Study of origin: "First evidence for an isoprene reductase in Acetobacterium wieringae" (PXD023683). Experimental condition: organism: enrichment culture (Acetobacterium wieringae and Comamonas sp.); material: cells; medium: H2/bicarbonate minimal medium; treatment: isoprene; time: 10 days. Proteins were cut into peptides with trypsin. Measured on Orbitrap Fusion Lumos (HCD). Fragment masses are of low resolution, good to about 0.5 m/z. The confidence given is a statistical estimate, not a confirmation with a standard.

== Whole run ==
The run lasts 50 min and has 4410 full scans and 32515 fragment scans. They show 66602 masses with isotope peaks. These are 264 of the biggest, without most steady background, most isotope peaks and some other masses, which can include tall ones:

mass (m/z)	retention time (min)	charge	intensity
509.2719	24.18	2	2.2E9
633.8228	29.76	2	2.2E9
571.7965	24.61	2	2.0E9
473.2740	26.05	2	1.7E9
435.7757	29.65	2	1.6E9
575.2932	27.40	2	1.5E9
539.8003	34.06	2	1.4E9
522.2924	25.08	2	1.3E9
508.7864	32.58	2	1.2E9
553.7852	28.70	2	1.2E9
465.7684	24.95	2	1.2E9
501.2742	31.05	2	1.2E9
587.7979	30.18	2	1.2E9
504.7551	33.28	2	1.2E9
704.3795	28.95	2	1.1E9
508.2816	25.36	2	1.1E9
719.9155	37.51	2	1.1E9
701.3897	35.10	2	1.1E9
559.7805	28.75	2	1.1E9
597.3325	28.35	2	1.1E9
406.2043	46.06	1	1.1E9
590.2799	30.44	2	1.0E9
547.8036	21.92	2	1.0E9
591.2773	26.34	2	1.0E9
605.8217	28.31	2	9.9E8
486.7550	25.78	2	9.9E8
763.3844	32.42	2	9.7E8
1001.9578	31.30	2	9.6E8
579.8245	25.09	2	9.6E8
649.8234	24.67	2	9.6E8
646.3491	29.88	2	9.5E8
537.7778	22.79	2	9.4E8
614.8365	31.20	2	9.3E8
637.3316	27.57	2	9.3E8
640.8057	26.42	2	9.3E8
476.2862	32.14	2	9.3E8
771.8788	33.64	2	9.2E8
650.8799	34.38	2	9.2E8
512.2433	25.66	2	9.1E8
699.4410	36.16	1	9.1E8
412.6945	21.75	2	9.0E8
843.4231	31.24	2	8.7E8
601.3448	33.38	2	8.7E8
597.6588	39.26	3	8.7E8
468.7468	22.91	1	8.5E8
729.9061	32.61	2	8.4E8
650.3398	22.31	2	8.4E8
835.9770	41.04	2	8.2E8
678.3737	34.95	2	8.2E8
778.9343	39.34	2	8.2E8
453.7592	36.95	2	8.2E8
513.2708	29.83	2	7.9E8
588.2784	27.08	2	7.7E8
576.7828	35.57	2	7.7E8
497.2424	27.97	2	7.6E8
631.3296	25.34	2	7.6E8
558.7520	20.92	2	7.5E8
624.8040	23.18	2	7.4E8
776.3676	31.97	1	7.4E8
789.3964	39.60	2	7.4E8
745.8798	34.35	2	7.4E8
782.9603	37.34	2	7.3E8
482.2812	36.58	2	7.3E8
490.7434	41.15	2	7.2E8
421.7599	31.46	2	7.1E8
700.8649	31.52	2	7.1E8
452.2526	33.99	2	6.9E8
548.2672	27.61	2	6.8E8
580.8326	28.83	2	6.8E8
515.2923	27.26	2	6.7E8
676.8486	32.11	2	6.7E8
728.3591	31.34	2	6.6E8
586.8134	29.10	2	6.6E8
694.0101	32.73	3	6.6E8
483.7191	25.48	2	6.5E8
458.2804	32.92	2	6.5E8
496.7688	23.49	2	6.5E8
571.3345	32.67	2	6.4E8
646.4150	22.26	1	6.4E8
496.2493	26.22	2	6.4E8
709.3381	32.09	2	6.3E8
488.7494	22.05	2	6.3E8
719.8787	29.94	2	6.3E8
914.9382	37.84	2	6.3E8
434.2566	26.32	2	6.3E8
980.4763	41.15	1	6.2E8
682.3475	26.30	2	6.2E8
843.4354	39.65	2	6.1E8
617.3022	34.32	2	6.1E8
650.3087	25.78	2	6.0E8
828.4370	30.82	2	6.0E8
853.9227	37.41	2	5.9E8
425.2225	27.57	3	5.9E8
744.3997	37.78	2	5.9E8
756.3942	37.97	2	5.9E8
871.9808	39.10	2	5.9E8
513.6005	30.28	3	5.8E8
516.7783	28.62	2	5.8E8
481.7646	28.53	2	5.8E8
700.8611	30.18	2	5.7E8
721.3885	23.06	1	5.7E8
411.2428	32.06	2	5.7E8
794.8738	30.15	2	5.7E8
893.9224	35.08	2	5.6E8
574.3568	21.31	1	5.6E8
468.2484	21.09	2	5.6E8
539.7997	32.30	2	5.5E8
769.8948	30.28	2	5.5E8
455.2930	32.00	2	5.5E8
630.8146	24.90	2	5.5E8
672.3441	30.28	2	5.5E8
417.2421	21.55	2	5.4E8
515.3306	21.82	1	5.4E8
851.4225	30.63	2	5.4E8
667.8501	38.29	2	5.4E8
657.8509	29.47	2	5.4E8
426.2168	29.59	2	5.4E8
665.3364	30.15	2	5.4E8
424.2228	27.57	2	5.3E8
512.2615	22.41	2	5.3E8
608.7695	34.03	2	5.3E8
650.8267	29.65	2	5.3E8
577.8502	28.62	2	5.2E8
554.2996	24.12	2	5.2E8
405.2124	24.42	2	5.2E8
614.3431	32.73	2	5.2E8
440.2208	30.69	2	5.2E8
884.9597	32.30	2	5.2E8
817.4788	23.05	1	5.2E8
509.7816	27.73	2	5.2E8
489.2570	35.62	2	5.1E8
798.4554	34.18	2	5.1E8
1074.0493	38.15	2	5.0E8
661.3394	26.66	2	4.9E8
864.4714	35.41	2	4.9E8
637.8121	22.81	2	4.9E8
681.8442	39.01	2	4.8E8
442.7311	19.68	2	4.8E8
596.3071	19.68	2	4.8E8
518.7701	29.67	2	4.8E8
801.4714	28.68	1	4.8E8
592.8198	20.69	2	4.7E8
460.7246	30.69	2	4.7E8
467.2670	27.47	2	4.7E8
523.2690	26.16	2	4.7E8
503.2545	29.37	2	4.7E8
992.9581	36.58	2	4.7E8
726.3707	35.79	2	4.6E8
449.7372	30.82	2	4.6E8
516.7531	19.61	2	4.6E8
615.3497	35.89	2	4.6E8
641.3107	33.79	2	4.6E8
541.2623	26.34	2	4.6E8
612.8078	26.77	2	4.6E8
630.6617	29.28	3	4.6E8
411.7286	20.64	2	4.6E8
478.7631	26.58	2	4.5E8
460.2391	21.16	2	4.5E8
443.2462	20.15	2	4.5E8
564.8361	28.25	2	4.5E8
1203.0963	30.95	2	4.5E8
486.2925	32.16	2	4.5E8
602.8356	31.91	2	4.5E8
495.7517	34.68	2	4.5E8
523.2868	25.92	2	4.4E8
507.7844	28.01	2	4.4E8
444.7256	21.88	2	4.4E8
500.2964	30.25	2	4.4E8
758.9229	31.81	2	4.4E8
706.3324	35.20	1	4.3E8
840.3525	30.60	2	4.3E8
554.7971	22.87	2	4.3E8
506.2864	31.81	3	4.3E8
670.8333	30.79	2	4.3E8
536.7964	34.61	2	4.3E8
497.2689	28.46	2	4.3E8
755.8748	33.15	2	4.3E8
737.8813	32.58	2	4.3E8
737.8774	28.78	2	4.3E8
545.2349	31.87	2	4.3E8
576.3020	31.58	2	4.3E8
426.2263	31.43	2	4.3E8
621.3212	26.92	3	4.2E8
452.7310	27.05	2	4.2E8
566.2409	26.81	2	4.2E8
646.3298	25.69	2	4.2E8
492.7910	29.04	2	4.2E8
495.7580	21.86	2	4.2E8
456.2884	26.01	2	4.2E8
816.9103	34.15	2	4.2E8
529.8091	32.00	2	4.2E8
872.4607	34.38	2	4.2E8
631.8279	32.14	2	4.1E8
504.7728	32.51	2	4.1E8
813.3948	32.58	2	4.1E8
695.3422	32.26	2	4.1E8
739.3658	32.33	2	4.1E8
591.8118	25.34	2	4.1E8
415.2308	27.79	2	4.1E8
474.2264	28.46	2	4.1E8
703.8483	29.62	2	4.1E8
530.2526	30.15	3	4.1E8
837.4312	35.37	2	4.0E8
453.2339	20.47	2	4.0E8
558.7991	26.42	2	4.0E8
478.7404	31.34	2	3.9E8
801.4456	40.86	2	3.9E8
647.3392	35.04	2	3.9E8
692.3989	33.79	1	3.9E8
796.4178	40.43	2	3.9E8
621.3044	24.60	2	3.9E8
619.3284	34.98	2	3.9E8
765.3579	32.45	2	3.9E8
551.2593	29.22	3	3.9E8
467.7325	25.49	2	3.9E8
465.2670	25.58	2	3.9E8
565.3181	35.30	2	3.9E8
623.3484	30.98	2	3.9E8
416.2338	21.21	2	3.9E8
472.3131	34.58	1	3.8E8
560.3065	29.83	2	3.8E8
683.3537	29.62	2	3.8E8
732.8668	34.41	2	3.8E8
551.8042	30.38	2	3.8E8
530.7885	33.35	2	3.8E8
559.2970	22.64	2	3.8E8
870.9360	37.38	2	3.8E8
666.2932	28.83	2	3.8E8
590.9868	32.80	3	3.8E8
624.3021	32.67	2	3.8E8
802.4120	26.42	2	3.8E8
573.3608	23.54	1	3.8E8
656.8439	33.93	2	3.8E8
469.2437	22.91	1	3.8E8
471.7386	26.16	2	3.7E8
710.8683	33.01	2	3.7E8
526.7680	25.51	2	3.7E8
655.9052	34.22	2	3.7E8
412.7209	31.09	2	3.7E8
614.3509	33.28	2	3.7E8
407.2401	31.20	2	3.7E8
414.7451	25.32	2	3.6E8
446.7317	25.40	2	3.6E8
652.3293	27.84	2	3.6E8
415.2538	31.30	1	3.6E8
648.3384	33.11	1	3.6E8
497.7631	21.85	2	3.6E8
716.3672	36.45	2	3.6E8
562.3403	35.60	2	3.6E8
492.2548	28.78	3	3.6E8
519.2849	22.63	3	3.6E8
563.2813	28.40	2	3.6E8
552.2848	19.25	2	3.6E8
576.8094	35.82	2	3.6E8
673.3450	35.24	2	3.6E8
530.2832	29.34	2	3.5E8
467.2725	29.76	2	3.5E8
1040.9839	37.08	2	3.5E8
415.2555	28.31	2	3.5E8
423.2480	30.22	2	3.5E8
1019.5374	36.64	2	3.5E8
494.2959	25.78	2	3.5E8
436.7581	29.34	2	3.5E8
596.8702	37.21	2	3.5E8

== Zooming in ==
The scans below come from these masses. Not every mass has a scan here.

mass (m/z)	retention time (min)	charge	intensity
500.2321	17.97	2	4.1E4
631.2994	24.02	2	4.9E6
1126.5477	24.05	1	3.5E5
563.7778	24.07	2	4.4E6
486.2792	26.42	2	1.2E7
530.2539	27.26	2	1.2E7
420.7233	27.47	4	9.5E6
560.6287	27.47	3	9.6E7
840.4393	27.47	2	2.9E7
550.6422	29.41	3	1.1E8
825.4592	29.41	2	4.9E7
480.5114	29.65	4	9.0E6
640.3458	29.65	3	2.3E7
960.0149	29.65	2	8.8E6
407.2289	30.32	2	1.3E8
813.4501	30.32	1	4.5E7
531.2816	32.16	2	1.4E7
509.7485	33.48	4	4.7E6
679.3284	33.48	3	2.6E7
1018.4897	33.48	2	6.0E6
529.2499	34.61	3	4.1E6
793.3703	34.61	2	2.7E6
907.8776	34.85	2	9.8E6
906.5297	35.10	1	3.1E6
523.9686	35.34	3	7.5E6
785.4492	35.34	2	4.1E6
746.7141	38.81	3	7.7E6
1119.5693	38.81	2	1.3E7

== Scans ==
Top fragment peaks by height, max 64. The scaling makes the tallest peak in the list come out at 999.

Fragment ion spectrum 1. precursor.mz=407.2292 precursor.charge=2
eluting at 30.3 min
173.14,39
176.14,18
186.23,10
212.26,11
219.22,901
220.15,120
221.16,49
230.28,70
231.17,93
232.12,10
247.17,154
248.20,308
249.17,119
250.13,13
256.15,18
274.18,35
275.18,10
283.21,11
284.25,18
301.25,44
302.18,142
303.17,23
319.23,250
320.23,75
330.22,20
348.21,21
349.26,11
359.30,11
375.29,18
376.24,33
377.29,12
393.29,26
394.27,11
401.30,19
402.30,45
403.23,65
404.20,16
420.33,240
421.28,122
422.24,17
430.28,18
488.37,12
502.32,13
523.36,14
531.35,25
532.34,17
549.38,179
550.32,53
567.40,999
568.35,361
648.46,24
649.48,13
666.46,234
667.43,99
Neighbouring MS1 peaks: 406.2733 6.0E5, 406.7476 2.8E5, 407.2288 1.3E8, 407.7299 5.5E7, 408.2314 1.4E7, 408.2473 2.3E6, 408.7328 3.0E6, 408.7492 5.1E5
What each peak is:
219.22: a2
231.17: y2-NH3
247.17: b2
248.20: y2
301.25: y3-H2O
302.18: y3-NH3
319.23: y3
376.24: b3-H2O
402.30: y4-H2O
403.23: y4-NH3
404.20: y4-NH3+i
420.33: y4
549.38: y5-H2O
567.40: y5
568.35: y5+i
648.46: y6-H2O
666.46: y6
667.43: b6
ID: FVFTATK
Match probability: 0.98
Not ruled out: -

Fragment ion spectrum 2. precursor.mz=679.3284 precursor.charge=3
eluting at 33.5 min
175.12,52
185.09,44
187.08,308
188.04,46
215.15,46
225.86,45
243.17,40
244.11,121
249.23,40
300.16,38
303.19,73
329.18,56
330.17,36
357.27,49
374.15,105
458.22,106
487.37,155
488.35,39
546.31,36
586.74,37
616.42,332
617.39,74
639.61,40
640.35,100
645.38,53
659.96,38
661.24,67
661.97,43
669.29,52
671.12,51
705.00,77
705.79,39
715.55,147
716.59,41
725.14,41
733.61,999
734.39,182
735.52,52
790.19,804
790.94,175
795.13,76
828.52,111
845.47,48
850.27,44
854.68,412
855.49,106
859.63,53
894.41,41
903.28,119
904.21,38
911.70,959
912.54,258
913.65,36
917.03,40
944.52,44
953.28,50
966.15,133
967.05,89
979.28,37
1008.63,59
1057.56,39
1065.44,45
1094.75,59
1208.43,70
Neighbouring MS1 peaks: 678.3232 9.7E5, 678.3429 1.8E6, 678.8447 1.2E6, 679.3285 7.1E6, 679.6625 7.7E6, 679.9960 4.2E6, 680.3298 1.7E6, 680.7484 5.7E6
What each peak is:
175.12: y1
187.08: a2
215.15: b2
244.11: y5²⁺
303.19: y3
329.18: b3
357.27: y4-NH3
374.15: y4
458.22: b4
487.37: y5
488.35: y5+i
616.42: y6
617.39: y6+i
669.29: y12²⁺
705.00: y13²⁺
715.55: y7
716.59: y7+i
733.61: y14²⁺
790.19: y15²⁺
828.52: y8
854.68: y16²⁺
911.70: y17²⁺
1208.43: b11
ID: DVNEIGACRM(+15.99)CLVEIAGAR
Match probability: 0.99
Not ruled out: -

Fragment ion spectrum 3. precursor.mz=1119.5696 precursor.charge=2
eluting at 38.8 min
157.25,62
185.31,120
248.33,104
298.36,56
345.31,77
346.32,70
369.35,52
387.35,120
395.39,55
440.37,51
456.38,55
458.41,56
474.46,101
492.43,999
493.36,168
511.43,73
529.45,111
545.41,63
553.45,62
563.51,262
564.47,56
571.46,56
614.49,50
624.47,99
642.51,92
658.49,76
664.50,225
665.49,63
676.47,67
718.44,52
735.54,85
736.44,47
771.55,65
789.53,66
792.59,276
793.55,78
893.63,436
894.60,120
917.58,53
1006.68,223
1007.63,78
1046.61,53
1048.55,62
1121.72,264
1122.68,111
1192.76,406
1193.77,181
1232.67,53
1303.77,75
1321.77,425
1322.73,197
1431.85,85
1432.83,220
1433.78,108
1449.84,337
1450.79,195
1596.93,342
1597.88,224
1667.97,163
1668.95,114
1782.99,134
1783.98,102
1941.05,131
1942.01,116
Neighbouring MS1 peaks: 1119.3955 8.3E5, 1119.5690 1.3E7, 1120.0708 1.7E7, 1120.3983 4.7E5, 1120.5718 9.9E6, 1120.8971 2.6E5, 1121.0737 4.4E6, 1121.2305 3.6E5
What each peak is:
157.25: a2
185.31: b2
248.33: y2
298.36: b3
395.39: y3
456.38: b5
474.46: y4-H2O
492.43: y4
493.36: y4+i
545.41: y5-H2O
553.45: b6-H2O
563.51: y5
564.47: y5+i
571.46: b6
614.49: a7
624.47: b7-H2O
642.51: b7
664.50: y6
665.49: y6+i
718.44: y7-NH3
735.54: y7
736.44: y7+i
771.55: b8-H2O
789.53: b8
792.59: y8
793.55: y8+i
893.63: y9
894.60: y9+i
917.58: b9
1006.68: y10
1007.63: y10+i
1046.61: b10
1121.72: y11
1122.68: y11+i
1192.76: y12
1193.77: y12+i
1232.67: b12
1303.77: y13-H2O
1321.77: y13
1322.73: y13+i
1431.85: y14-H2O
1432.83: y14-NH3
1433.78: y14-NH3+i
1449.84: y14
1450.79: y14+i
1596.93: y15
1597.88: y15+i
1667.97: y16
1668.95: y16+i
1782.99: y17
1783.98: y17+i
1941.05: y19
1942.01: y19+i
ID: ALIGTDAFQEADITGATAPFTK
Match probability: 0.99
Not ruled out: -

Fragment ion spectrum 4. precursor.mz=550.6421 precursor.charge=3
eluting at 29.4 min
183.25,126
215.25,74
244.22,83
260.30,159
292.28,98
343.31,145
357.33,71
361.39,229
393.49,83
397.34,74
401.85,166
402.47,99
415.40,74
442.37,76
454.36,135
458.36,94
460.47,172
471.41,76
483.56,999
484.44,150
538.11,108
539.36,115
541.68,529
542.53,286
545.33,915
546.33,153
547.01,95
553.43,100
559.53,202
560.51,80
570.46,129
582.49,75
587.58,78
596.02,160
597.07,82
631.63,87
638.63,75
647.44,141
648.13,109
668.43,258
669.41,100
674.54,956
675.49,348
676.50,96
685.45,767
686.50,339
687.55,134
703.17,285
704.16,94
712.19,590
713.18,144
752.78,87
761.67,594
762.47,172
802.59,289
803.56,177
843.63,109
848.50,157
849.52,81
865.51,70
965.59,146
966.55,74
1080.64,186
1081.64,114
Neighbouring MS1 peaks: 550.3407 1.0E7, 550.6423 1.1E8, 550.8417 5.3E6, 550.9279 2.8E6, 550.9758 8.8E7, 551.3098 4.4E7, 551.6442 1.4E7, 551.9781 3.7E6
What each peak is:
260.30: y2
343.31: y3-H2O or b6²⁺
357.33: b3
361.39: y3
401.85: y7²⁺
442.37: y4-H2O
454.36: b4-NH3
460.47: y4
471.41: b4
483.56: y8²⁺
553.43: b5-NH3
559.53: y5
560.51: y5+i
570.46: b5
596.02: b10²⁺
638.63: y11-H2O²⁺
647.44: y11²⁺
668.43: b6-NH3
669.41: b6-NH3+i
674.54: y6
675.49: y6+i
685.45: b6
686.50: b6+i
712.19: y12²⁺
752.78: b13²⁺ or y13-H2O²⁺
761.67: y13²⁺
802.59: y7
803.56: y7+i
848.50: b7
849.52: b7+i
965.59: y8
966.55: y8+i
1080.64: y9
1081.64: y9+i
ID: KVENVDYKDVVTLK
Match probability: 0.99
Not ruled out: -

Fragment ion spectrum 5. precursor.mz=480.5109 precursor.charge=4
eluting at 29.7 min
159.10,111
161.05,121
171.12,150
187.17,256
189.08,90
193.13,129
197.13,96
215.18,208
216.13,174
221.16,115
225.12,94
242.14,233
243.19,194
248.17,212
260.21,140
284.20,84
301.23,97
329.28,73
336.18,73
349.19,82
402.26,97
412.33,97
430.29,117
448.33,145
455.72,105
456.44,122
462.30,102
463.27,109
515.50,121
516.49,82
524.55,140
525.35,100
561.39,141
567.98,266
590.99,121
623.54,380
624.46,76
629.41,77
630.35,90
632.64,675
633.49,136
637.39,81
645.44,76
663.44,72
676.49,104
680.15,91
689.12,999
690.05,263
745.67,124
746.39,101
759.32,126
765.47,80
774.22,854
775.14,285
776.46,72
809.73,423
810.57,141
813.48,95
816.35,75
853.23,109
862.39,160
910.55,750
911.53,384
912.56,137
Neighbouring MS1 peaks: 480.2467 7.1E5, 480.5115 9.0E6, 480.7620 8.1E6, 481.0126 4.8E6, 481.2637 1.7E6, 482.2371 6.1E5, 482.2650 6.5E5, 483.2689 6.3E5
What each peak is:
187.17: a2
197.13: b2-H2O
215.18: b2
248.17: y2
284.20: b3-H2O
402.26: a5
430.29: b5
448.33: y4
524.55: y9²⁺
561.39: y5
567.98: y10²⁺
623.54: y11-H2O²⁺
632.64: y11²⁺
676.49: y6
680.15: b13²⁺ or y12-H2O²⁺
689.12: y12²⁺
745.67: y13²⁺
774.22: y14²⁺
809.73: y15²⁺
813.48: y7
853.23: y16²⁺
910.55: y8
911.53: y8+i
ID: ITSAGLIESHPHDISITK
Match probability: 0.99
Not ruled out: -

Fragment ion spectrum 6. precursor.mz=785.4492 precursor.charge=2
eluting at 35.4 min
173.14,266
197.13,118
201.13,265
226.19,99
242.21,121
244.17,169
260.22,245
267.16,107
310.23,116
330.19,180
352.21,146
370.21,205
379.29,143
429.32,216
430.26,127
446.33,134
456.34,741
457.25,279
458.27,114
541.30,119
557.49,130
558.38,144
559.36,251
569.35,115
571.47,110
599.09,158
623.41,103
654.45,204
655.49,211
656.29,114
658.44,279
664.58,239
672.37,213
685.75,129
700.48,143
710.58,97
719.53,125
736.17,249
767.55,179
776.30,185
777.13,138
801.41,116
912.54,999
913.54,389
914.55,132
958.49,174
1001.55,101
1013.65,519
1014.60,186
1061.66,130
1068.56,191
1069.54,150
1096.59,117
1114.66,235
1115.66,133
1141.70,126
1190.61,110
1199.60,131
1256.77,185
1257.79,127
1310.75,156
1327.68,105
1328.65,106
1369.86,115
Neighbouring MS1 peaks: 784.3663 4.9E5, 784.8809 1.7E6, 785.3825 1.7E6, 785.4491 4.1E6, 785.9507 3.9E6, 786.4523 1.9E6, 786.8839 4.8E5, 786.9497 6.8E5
What each peak is:
173.14: a2
201.13: b2
242.21: y2-H2O
260.22: y2
429.32: b4
456.34: y4
457.25: y4+i
557.49: b5
569.35: y5
571.47: y10²⁺
658.44: b6
685.75: y12²⁺
700.48: y6
736.17: y13²⁺
912.54: y8
913.54: y8+i
1001.55: b9
1013.65: y9
1014.60: y9+i
1096.59: b10-H2O
1114.66: b10
1115.66: b10+i
1141.70: y10
1256.77: y11
1257.79: y11+i
1310.75: b12
1369.86: y12
ID: VTLDKTPDMLPVLK
Match probability: 0.99
Not ruled out: -

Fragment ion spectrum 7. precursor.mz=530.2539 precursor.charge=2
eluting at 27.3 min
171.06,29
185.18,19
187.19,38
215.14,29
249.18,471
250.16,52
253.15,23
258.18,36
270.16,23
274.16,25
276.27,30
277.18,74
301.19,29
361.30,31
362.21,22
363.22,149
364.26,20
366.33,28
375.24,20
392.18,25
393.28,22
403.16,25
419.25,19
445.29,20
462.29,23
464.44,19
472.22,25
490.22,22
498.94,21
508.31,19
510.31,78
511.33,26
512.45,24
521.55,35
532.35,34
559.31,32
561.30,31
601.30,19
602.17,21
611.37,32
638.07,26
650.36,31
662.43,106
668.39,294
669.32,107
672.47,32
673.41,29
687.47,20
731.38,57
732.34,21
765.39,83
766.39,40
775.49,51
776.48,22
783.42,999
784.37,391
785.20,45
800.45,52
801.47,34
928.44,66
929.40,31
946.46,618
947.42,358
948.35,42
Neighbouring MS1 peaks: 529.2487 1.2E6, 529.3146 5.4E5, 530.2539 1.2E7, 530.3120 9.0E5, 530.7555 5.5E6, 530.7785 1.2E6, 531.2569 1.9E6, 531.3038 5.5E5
What each peak is:
249.18: a2
258.18: y2-H2O
276.27: y2
277.18: b2
363.22: y3
392.18: b3
510.31: y4
511.33: y4+i
532.35: b5-H2O
611.37: y5
650.36: y6-H2O
668.39: y6
669.32: y6+i
765.39: y7-H2O
783.42: y7
928.44: y8-H2O
946.46: y8
947.42: y8+i
ID: IYDGTFSEK
Match probability: 0.99
Not ruled out: -

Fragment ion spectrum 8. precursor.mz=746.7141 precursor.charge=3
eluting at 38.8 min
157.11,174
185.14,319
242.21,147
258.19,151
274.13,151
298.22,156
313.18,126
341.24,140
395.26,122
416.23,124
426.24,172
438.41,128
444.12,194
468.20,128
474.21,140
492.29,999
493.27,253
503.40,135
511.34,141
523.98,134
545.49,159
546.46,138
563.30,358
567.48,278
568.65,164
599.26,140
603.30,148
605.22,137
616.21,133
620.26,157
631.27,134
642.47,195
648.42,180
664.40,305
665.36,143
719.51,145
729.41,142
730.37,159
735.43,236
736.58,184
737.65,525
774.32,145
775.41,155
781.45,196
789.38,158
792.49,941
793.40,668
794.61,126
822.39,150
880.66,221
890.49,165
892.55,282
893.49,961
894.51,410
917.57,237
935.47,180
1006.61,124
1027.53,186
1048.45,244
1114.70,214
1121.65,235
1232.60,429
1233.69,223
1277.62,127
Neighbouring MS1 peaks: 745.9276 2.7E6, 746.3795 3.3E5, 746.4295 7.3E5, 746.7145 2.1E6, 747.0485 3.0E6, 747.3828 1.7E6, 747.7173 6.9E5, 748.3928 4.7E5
Same neutral mass as scan 3, in a different charge state and at about the same time. Recurring here: scan 3's y4, y5, y6, y7, y8, y9, y10 and y11.
What each peak is:
157.11: a2
185.14: b2
298.22: b3
395.26: y3
492.29: y4
493.27: y4+i
563.30: y5
642.47: b7
664.40: y6
665.36: y6+i
735.43: y7
775.41: y8-NH3
789.38: b8
792.49: y8
893.49: y9
894.51: y9+i
917.57: b9
1006.61: y10
1027.53: y20²⁺
1121.65: y11
1232.60: b12
1233.69: b12+i
ID: ALIGTDAFQEADITGATAPFTK
Match probability: 0.99
Not ruled out: -

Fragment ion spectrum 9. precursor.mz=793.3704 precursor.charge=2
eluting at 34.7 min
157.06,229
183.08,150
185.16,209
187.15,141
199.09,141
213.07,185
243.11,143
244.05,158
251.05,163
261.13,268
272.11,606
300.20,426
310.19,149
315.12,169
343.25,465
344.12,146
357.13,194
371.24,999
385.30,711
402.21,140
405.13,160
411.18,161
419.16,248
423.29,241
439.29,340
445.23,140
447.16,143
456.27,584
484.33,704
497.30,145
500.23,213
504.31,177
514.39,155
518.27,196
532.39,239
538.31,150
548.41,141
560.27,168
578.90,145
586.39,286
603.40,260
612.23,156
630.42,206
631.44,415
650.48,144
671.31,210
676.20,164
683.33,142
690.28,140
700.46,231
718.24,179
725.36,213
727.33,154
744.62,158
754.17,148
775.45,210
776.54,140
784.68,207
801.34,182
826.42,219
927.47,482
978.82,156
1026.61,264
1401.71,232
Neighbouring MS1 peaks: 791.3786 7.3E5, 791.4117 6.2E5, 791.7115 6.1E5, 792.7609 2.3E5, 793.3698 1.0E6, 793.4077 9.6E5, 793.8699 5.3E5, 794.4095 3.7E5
What each peak is:
185.16: b2
272.11: a3
300.20: b3
560.27: b5
612.23: y5
631.44: a6
725.36: y6
784.68: p-H2O²⁺
826.42: y7
927.47: y8
1026.61: y9
1401.71: y12
ID: AIDMEVTTLMHSTH
Match probability: 0.99
Not ruled out: -

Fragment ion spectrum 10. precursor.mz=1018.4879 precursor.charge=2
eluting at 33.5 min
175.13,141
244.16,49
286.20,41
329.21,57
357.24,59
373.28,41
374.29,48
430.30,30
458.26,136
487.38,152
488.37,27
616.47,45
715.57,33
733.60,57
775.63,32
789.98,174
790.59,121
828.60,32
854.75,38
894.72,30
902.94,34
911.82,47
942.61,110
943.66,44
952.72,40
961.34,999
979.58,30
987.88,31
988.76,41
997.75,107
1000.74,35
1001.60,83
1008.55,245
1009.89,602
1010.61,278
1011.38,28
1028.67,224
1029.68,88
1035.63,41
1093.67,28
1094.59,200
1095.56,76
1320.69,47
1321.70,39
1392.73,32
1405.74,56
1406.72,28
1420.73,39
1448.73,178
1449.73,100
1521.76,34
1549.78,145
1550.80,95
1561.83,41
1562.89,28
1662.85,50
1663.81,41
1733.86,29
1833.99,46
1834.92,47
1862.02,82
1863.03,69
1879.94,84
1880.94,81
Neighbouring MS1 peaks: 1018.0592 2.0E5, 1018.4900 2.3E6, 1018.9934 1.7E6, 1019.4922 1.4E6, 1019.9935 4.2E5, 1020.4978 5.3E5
Same neutral mass as scan 2, in a different charge state and at about the same time. The peaks in common include that scan's y1, y4, y5, y6, y7, y8, y14²⁺ and y15²⁺.
What each peak is:
175.13: y1
286.20: y3-NH3
329.21: b3
357.24: y4-NH3
374.29: y4
430.30: a4
458.26: b4
487.38: y5
488.37: y5+i
616.47: y6
715.57: y7
733.60: y14²⁺
789.98: y15²⁺
828.60: y8
961.34: y18²⁺
1009.89: p-H2O²⁺
1320.69: y12-NH3
1392.73: a13
1420.73: b13
1448.73: y14-NH3
1449.73: y14-NH3+i
1521.76: a14
1549.78: b14
1550.80: b14+i
1561.83: y15-NH3
1562.89: y15-NH3+i
1662.85: b15
1663.81: b15+i
1733.86: b16
1833.99: a18
1862.02: b18
1863.03: b18+i
ID: DVNEIGACRM(+15.99)CLVEIAGAR
Match probability: 0.99
Not ruled out: -

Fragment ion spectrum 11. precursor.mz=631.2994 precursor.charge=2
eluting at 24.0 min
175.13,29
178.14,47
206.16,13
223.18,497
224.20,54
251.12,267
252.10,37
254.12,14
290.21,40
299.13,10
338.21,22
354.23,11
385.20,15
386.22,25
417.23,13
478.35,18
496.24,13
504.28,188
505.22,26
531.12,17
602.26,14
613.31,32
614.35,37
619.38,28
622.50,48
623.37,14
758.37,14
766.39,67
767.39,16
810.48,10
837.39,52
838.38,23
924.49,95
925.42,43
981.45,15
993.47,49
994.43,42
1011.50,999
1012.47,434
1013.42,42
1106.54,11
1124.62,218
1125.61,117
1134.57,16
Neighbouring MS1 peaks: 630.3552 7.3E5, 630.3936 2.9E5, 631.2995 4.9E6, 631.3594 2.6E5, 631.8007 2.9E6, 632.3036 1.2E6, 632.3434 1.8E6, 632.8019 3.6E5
What each peak is:
175.13: y1
223.18: a2
251.12: b2
338.21: b3
417.23: y3
496.24: b5
504.28: y4
505.22: y4+i
619.38: y5
622.50: p-H2O²⁺
758.37: b7
766.39: y6
767.39: y6+i
837.39: y7
838.38: y7+i
924.49: y8
925.42: y8+i
993.47: y9-H2O
1011.50: y9
1012.47: y9+i
1106.54: y10-H2O
1124.62: y10
1125.61: y10+i
ID: HISSAFDSNQR
Match probability: 0.99
Not ruled out: -

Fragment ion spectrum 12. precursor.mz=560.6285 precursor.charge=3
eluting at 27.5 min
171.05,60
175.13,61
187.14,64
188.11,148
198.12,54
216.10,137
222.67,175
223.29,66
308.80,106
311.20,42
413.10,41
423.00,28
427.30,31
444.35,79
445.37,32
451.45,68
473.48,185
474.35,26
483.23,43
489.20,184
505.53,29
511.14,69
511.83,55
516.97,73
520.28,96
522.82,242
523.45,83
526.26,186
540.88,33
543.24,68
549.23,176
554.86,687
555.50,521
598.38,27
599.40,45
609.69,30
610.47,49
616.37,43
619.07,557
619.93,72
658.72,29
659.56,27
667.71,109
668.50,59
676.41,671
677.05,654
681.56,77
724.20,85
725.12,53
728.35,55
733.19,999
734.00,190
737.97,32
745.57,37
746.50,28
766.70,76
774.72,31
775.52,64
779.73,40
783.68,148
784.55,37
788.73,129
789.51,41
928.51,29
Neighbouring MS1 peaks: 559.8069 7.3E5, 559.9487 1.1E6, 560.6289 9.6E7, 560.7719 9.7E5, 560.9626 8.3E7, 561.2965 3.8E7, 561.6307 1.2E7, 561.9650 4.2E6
What each peak is:
175.13: y1
188.11: a2
198.12: b2-H2O
216.10: b2
222.67: y3²⁺ or b4²⁺
308.80: y5²⁺
311.20: b3-H2O
423.00: y7²⁺
473.48: y8²⁺
489.20: y12³⁺
522.82: y13³⁺
598.38: y5-H2O
599.40: y5-NH3
616.37: y5
619.07: y10²⁺ or b11²⁺
676.41: y11²⁺
724.20: y12-H2O²⁺
733.19: y12²⁺
745.57: y6
783.68: y13²⁺
ID: NTIDKYTVEGDLRR
Match probability: 0.99
Not ruled out: -

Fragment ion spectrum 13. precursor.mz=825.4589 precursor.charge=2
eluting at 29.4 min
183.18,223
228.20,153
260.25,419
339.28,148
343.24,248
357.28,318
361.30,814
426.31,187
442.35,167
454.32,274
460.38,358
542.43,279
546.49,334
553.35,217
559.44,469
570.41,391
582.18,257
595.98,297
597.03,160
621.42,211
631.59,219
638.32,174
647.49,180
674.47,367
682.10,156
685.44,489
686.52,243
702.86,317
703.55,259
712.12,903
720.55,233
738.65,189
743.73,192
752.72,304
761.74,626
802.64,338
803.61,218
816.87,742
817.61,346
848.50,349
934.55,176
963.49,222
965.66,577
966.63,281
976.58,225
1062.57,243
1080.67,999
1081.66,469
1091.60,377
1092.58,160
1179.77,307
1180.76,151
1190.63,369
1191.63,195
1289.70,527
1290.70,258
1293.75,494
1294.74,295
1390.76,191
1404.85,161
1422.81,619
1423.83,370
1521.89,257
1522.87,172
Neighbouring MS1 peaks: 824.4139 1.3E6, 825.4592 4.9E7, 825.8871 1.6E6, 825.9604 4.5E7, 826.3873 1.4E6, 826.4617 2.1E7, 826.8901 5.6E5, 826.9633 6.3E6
Same neutral mass as scan 4, at another charge and at about the same time. The peaks in common include that scan's y5, y6, y7, y8, y9, y11²⁺, y12²⁺ and y13²⁺.
What each peak is:
228.20: b2
260.25: y2
339.28: b3-H2O
343.24: y3-H2O
357.28: b3
361.30: y3
442.35: y4-H2O
454.32: b4-NH3
460.38: y4
542.43: a5 or y5-NH3
546.49: b9²⁺
553.35: b5-NH3
559.44: y5
570.41: b5
595.98: b10²⁺
647.49: y11²⁺
674.47: y6
685.44: b6
686.52: b6+i
712.12: y12²⁺
761.74: y13²⁺
802.64: y7
803.61: y7+i
816.87: p-H2O²⁺
848.50: b7
965.66: y8
966.63: y8+i
976.58: b8
1062.57: y9-H2O
1080.67: y9
1081.66: y9+i
1091.60: b9
1092.58: b9+i
1179.77: y10
1180.76: y10+i
1190.63: b10
1191.63: b10+i
1289.70: b11
1290.70: b11+i
1293.75: y11
1294.74: y11+i
1390.76: b12
1404.85: y12-H2O
1422.81: y12
1423.83: y12+i
1521.89: y13
1522.87: y13+i
ID: KVENVDYKDVVTLK
Match probability: 0.99
Not ruled out: -

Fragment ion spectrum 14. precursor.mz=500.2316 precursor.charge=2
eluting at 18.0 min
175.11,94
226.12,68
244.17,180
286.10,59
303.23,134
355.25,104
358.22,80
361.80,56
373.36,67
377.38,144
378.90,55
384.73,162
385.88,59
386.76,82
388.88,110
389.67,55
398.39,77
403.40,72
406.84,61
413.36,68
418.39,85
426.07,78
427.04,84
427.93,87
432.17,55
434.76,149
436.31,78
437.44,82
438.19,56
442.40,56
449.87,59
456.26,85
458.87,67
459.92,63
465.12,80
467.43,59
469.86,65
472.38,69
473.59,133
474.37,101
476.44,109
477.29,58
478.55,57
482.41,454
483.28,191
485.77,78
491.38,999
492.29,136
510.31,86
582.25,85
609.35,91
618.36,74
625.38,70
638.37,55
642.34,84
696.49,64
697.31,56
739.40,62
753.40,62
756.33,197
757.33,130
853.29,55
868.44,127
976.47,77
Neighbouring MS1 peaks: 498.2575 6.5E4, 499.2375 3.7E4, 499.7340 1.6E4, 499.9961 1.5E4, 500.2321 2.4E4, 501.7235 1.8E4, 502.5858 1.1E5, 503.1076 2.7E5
What each peak is:
226.12: y2-H2O
244.17: y2
355.25: y3-H2O
373.36: y3
377.38: y6²⁺
434.76: y7²⁺
491.38: p-H2O²⁺
510.31: y4
609.35: b5-H2O
638.37: y5
739.40: b6-NH3
753.40: y6
756.33: b6
853.29: b7
868.44: y7
ID: MDDKHEPK
Match probability: 0.99
Not ruled out: -

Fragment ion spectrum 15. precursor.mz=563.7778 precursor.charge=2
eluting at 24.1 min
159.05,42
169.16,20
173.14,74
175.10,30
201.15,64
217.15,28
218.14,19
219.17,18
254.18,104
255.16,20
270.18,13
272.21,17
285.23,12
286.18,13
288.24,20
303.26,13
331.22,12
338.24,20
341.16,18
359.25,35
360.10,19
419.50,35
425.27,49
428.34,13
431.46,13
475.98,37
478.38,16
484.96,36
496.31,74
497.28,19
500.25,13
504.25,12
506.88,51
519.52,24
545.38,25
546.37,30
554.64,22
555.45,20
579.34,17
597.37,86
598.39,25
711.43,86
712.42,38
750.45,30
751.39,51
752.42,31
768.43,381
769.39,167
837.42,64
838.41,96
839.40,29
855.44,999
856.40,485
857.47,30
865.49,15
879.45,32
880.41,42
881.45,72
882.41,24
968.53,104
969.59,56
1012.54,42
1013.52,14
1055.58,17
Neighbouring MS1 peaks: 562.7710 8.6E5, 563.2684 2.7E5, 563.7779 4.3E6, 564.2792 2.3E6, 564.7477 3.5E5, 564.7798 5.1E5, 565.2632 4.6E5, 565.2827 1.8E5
What each peak is:
159.05: b2
175.10: y1
254.18: b3-H2O
338.24: y2
359.25: b4
425.27: y3
484.96: y9²⁺
496.31: y4
497.28: y4+i
597.37: y5
598.39: y5+i
711.43: y6
712.42: y6+i
750.45: y7-H2O
751.39: y7-NH3
752.42: y7-NH3+i
768.43: y7
769.39: y7+i
837.42: y8-H2O
838.41: y8-NH3
839.40: y8-NH3+i
855.44: y8
856.40: y8+i
968.53: y9
969.59: y9+i
ID: ASISGNTASYR
Match probability: 0.99
Not ruled out: -

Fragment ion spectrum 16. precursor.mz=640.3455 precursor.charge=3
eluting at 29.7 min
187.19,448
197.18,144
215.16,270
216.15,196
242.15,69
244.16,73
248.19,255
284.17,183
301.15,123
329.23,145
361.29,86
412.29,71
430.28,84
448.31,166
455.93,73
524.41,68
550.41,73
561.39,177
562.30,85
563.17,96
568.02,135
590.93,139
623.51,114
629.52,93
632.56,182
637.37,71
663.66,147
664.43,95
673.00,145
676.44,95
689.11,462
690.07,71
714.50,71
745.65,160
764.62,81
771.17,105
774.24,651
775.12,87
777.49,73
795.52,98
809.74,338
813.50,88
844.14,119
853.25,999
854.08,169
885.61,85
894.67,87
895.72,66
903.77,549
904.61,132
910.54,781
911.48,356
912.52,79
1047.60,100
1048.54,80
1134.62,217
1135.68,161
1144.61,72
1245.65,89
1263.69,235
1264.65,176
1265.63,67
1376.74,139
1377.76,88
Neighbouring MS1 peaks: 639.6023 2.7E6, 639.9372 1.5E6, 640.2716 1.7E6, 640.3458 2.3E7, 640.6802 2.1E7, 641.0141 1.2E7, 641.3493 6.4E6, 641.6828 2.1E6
The same neutral mass as scan 5, in a different charge state and at about the same time. The peaks in common include that scan's y9²⁺, y10²⁺, y11²⁺, y12²⁺, y13²⁺, y14²⁺, y15²⁺ and y16²⁺.
What each peak is:
187.19: a2
197.18: b2-H2O
215.16: b2
248.19: y2
284.17: b3-H2O
361.29: y3
412.29: b5-H2O
430.28: b5
448.31: y4
455.93: y8²⁺
524.41: y9²⁺
561.39: y5
562.30: y5+i
568.02: y10²⁺
623.51: y11-H2O²⁺
632.56: y11²⁺
676.44: y6
689.11: y12²⁺
745.65: y13²⁺
774.24: y14²⁺
795.52: y7-H2O
809.74: y15²⁺
813.50: y7
844.14: y16-H2O²⁺
853.25: y16²⁺
894.67: y17-H2O²⁺
903.77: y17²⁺
910.54: y8
911.48: y8+i
1047.60: y9
1048.54: y9+i
1134.62: y10
1135.68: y10+i
1245.65: y11-H2O
1263.69: y11
1264.65: y11+i
1376.74: y12
1377.76: y12+i
ID: ITSAGLIESHPHDISITK
Match probability: 0.99
Not ruled out: -

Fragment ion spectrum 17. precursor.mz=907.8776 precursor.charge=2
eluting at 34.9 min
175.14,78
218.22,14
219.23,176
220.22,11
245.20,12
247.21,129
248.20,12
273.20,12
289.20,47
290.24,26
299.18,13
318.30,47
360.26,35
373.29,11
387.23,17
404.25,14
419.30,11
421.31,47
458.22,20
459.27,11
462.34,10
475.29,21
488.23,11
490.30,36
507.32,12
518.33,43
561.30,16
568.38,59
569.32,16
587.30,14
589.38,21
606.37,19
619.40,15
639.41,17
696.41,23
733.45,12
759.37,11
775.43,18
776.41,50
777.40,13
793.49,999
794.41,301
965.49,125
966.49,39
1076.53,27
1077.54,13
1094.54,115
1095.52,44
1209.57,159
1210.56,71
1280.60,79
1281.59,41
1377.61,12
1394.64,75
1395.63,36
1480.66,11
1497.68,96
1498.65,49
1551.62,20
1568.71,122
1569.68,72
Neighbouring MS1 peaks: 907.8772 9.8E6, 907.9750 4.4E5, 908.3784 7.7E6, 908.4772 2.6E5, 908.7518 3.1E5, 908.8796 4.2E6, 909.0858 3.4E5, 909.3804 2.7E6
What each peak is:
175.14: y1
219.23: a2
247.21: b2
318.30: b3
518.33: b5-NH3
568.38: y4
569.32: y4+i
589.38: b6-NH3
606.37: b6
639.41: y5
696.41: y6
776.41: y7-NH3
777.40: y7-NH3+i
793.49: y7
794.41: y7+i
965.49: y9
966.49: y9+i
1076.53: y10-H2O
1094.54: y10
1095.52: y10+i
1209.57: y11
1210.56: y11+i
1280.60: y12
1281.59: y12+i
1497.68: y14
1498.65: y14+i
1568.71: y15
1569.68: y15+i
ID: FVACNADEGDPGAFMDR
Match probability: 0.99
Not ruled out: -

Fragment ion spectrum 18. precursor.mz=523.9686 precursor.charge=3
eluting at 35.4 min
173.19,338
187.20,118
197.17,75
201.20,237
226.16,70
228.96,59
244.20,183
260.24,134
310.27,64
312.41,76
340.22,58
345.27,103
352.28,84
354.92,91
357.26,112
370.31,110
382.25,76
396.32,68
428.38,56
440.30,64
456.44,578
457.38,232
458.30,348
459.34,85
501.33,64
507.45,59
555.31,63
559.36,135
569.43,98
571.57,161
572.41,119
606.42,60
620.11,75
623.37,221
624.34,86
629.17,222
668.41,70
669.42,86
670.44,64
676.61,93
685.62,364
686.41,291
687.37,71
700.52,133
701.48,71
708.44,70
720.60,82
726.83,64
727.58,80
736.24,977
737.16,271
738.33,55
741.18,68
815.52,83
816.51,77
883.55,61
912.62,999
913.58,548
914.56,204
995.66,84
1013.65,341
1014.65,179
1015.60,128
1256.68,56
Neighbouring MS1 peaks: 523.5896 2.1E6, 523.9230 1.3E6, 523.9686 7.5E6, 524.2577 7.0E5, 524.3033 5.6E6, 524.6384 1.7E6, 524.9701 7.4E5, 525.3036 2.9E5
The same neutral mass as scan 6, in a different charge state and at about the same time. Shared peaks include scan 6's y5, y6, y8, y9, y10²⁺, y11, y12²⁺ and y13²⁺.
What each peak is:
173.19: a2
201.20: b2
228.96: y4²⁺
260.24: y2
456.44: y4
457.38: y4+i
501.33: b9²⁺
507.45: y9²⁺
569.43: y5
571.57: y10²⁺
606.42: b11²⁺
620.11: y11-H2O²⁺
629.17: y11²⁺
676.61: y12-H2O²⁺
685.62: y12²⁺
700.52: y6
701.48: y6+i
736.24: y13²⁺
815.52: y7
912.62: y8
913.58: y8+i
995.66: y9-H2O
1013.65: y9
1014.65: y9+i
1256.68: y11
ID: VTLDKTPDMLPVLK
Match probability: 0.99
Not ruled out: -

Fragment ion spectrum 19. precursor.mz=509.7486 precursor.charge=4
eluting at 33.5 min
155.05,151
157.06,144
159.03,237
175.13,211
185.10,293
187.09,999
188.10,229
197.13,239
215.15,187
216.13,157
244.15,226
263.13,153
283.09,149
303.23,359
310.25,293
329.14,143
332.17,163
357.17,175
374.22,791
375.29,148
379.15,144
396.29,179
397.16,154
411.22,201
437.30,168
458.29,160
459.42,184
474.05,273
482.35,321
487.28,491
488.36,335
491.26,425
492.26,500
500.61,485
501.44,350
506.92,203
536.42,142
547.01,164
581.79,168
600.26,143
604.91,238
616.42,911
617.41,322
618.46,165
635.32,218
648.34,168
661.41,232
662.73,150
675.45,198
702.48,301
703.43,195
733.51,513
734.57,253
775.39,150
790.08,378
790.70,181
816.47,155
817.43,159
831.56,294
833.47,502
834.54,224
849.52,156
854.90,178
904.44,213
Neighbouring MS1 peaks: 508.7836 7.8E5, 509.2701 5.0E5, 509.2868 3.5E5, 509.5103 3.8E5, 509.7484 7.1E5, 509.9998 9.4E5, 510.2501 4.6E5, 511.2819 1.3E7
The same neutral mass as scan 2, at another charge and at about the same time. The peaks in common include that scan's b4, y1, y3, y4, y5, y6, y14²⁺ and y15²⁺.
What each peak is:
175.13: y1
187.09: a2
197.13: b2-H2O
215.15: b2
303.23: y3
329.14: b3
357.17: y4-NH3
374.22: y4
375.29: y4+i
458.29: b4
487.28: y5
604.91: b11²⁺
616.42: y6
617.41: y6+i
661.41: b12²⁺
733.51: y14²⁺
775.39: b14²⁺
790.08: y15²⁺
ID: DVNEIGACRM(+15.99)CLVEIAGAR
Match probability: 0.99
Not ruled out: -

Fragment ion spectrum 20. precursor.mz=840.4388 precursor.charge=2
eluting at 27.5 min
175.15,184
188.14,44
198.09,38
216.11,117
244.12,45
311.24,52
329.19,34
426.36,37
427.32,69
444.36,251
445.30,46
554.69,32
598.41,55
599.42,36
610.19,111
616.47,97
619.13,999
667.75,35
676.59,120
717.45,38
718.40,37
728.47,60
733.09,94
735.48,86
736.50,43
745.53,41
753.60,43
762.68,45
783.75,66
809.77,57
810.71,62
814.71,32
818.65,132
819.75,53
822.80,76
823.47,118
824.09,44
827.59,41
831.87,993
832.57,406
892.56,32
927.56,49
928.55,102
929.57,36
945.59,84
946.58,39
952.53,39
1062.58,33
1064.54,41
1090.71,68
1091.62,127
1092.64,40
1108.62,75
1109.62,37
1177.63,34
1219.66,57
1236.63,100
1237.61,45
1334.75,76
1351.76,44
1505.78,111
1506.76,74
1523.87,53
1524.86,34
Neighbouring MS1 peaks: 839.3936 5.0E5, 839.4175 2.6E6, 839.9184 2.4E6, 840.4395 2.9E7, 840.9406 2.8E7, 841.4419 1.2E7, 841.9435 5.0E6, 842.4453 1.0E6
Same neutral mass as scan 12, in a different charge state and at about the same time. Shared peaks include that scan's b2, y1, y5, y6, y11²⁺ and y12²⁺.
What each peak is:
175.15: y1
188.14: a2
198.09: b2-H2O
216.11: b2
311.24: b3-H2O
329.19: b3
444.36: y3 or b4
598.41: y5-H2O
616.47: y5
619.13: y10²⁺ or b11²⁺
676.59: y11²⁺
717.45: b6-H2O
728.47: y6-NH3
733.09: y12²⁺
735.48: b6
736.50: b6+i
745.53: y6
827.59: y7-NH3
831.87: p-H2O²⁺
927.56: y8-H2O
928.55: y8-NH3
929.57: y8-NH3+i
945.59: y8
946.58: y8+i
1064.54: b9
1090.71: y9-H2O
1091.62: y9-NH3
1092.64: y9-NH3+i
1108.62: y9
1109.62: y9+i
1236.63: b11 or y10
1334.75: y11-NH3
1351.76: y11
1505.78: b13
1506.76: b13+i
ID: NTIDKYTVEGDLRR
Match probability: 0.99
Not ruled out: -

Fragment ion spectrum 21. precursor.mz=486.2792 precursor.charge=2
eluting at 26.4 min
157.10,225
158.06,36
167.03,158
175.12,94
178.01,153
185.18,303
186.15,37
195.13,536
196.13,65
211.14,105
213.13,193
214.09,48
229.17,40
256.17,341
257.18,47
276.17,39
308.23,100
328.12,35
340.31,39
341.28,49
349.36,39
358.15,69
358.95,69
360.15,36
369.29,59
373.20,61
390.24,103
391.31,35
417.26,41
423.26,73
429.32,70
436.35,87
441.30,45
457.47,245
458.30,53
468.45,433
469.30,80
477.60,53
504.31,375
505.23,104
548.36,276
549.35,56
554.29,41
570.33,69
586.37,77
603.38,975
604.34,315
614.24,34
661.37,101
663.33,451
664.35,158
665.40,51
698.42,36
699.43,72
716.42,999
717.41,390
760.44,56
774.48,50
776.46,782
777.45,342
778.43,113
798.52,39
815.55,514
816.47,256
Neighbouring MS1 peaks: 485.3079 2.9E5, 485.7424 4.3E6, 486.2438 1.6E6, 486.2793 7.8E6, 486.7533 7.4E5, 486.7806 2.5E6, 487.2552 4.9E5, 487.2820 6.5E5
What each peak is:
157.10: b2
256.17: b3
276.17: y2
341.28: a4
369.29: b4
373.20: y3-NH3
390.24: y3
391.31: y3+i
468.45: b5
469.30: b5+i
504.31: y4
505.23: y4+i
586.37: y5-NH3
603.38: y5
604.34: y5+i
698.42: y6-H2O
699.43: y6-NH3
716.42: y6
717.41: y6+i
798.52: y7-NH3
815.55: y7
816.47: y7+i
ID: GVVLVNNEK
Match probability: 0.99
Not ruled out: -

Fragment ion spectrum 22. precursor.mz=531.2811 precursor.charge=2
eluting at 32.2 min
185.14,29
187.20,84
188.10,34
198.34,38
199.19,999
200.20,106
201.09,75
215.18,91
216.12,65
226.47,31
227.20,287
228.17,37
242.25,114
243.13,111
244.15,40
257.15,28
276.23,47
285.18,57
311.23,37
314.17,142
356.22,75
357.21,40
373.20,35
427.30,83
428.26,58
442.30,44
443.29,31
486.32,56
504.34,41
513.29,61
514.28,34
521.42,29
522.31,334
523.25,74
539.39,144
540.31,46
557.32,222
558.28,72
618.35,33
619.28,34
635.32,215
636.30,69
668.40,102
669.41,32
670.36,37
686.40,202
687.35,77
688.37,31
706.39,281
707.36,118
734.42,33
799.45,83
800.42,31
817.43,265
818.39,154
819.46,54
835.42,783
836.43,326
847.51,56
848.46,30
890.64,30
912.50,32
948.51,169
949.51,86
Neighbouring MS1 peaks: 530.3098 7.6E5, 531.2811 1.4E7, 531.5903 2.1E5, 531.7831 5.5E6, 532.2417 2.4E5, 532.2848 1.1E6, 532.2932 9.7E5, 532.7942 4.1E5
What each peak is:
199.19: a2
227.20: b2
356.22: b3
427.30: b4
504.34: y4-H2O
618.35: y5-NH3
635.32: y5
636.30: y5+i
668.40: b6
669.41: b6+i
706.39: y6
707.36: y6+i
817.43: y7-H2O
835.42: y7
836.43: y7+i
912.50: b8
948.51: y8
949.51: y8+i
ID: IIEALKDEM
Match probability: 0.99
Not ruled out: -

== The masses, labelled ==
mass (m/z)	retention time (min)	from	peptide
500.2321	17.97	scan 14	MDDKHEPK
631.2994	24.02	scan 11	HISSAFDSNQR
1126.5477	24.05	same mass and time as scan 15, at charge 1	ASISGNTASYR
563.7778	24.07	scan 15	ASISGNTASYR
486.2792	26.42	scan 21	GVVLVNNEK
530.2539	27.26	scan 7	IYDGTFSEK
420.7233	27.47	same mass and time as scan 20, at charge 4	NTIDKYTVEGDLRR
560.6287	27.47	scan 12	NTIDKYTVEGDLRR
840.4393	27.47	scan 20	NTIDKYTVEGDLRR
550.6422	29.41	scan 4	KVENVDYKDVVTLK
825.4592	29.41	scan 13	KVENVDYKDVVTLK
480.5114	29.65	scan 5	ITSAGLIESHPHDISITK
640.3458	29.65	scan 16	ITSAGLIESHPHDISITK
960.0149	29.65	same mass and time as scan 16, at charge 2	ITSAGLIESHPHDISITK
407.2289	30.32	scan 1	FVFTATK
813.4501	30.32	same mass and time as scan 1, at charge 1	FVFTATK
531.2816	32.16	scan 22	IIEALKDEM
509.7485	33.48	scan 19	DVNEIGACRM(+15.99)CLVEIAGAR
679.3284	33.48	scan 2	DVNEIGACRM(+15.99)CLVEIAGAR
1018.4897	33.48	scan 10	DVNEIGACRM(+15.99)CLVEIAGAR
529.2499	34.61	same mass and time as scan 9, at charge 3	AIDMEVTTLMHSTH
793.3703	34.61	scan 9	AIDMEVTTLMHSTH
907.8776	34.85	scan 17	FVACNADEGDPGAFMDR
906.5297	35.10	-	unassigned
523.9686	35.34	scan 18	VTLDKTPDMLPVLK
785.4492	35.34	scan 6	VTLDKTPDMLPVLK
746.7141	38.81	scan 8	ALIGTDAFQEADITGATAPFTK
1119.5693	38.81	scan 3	ALIGTDAFQEADITGATAPFTK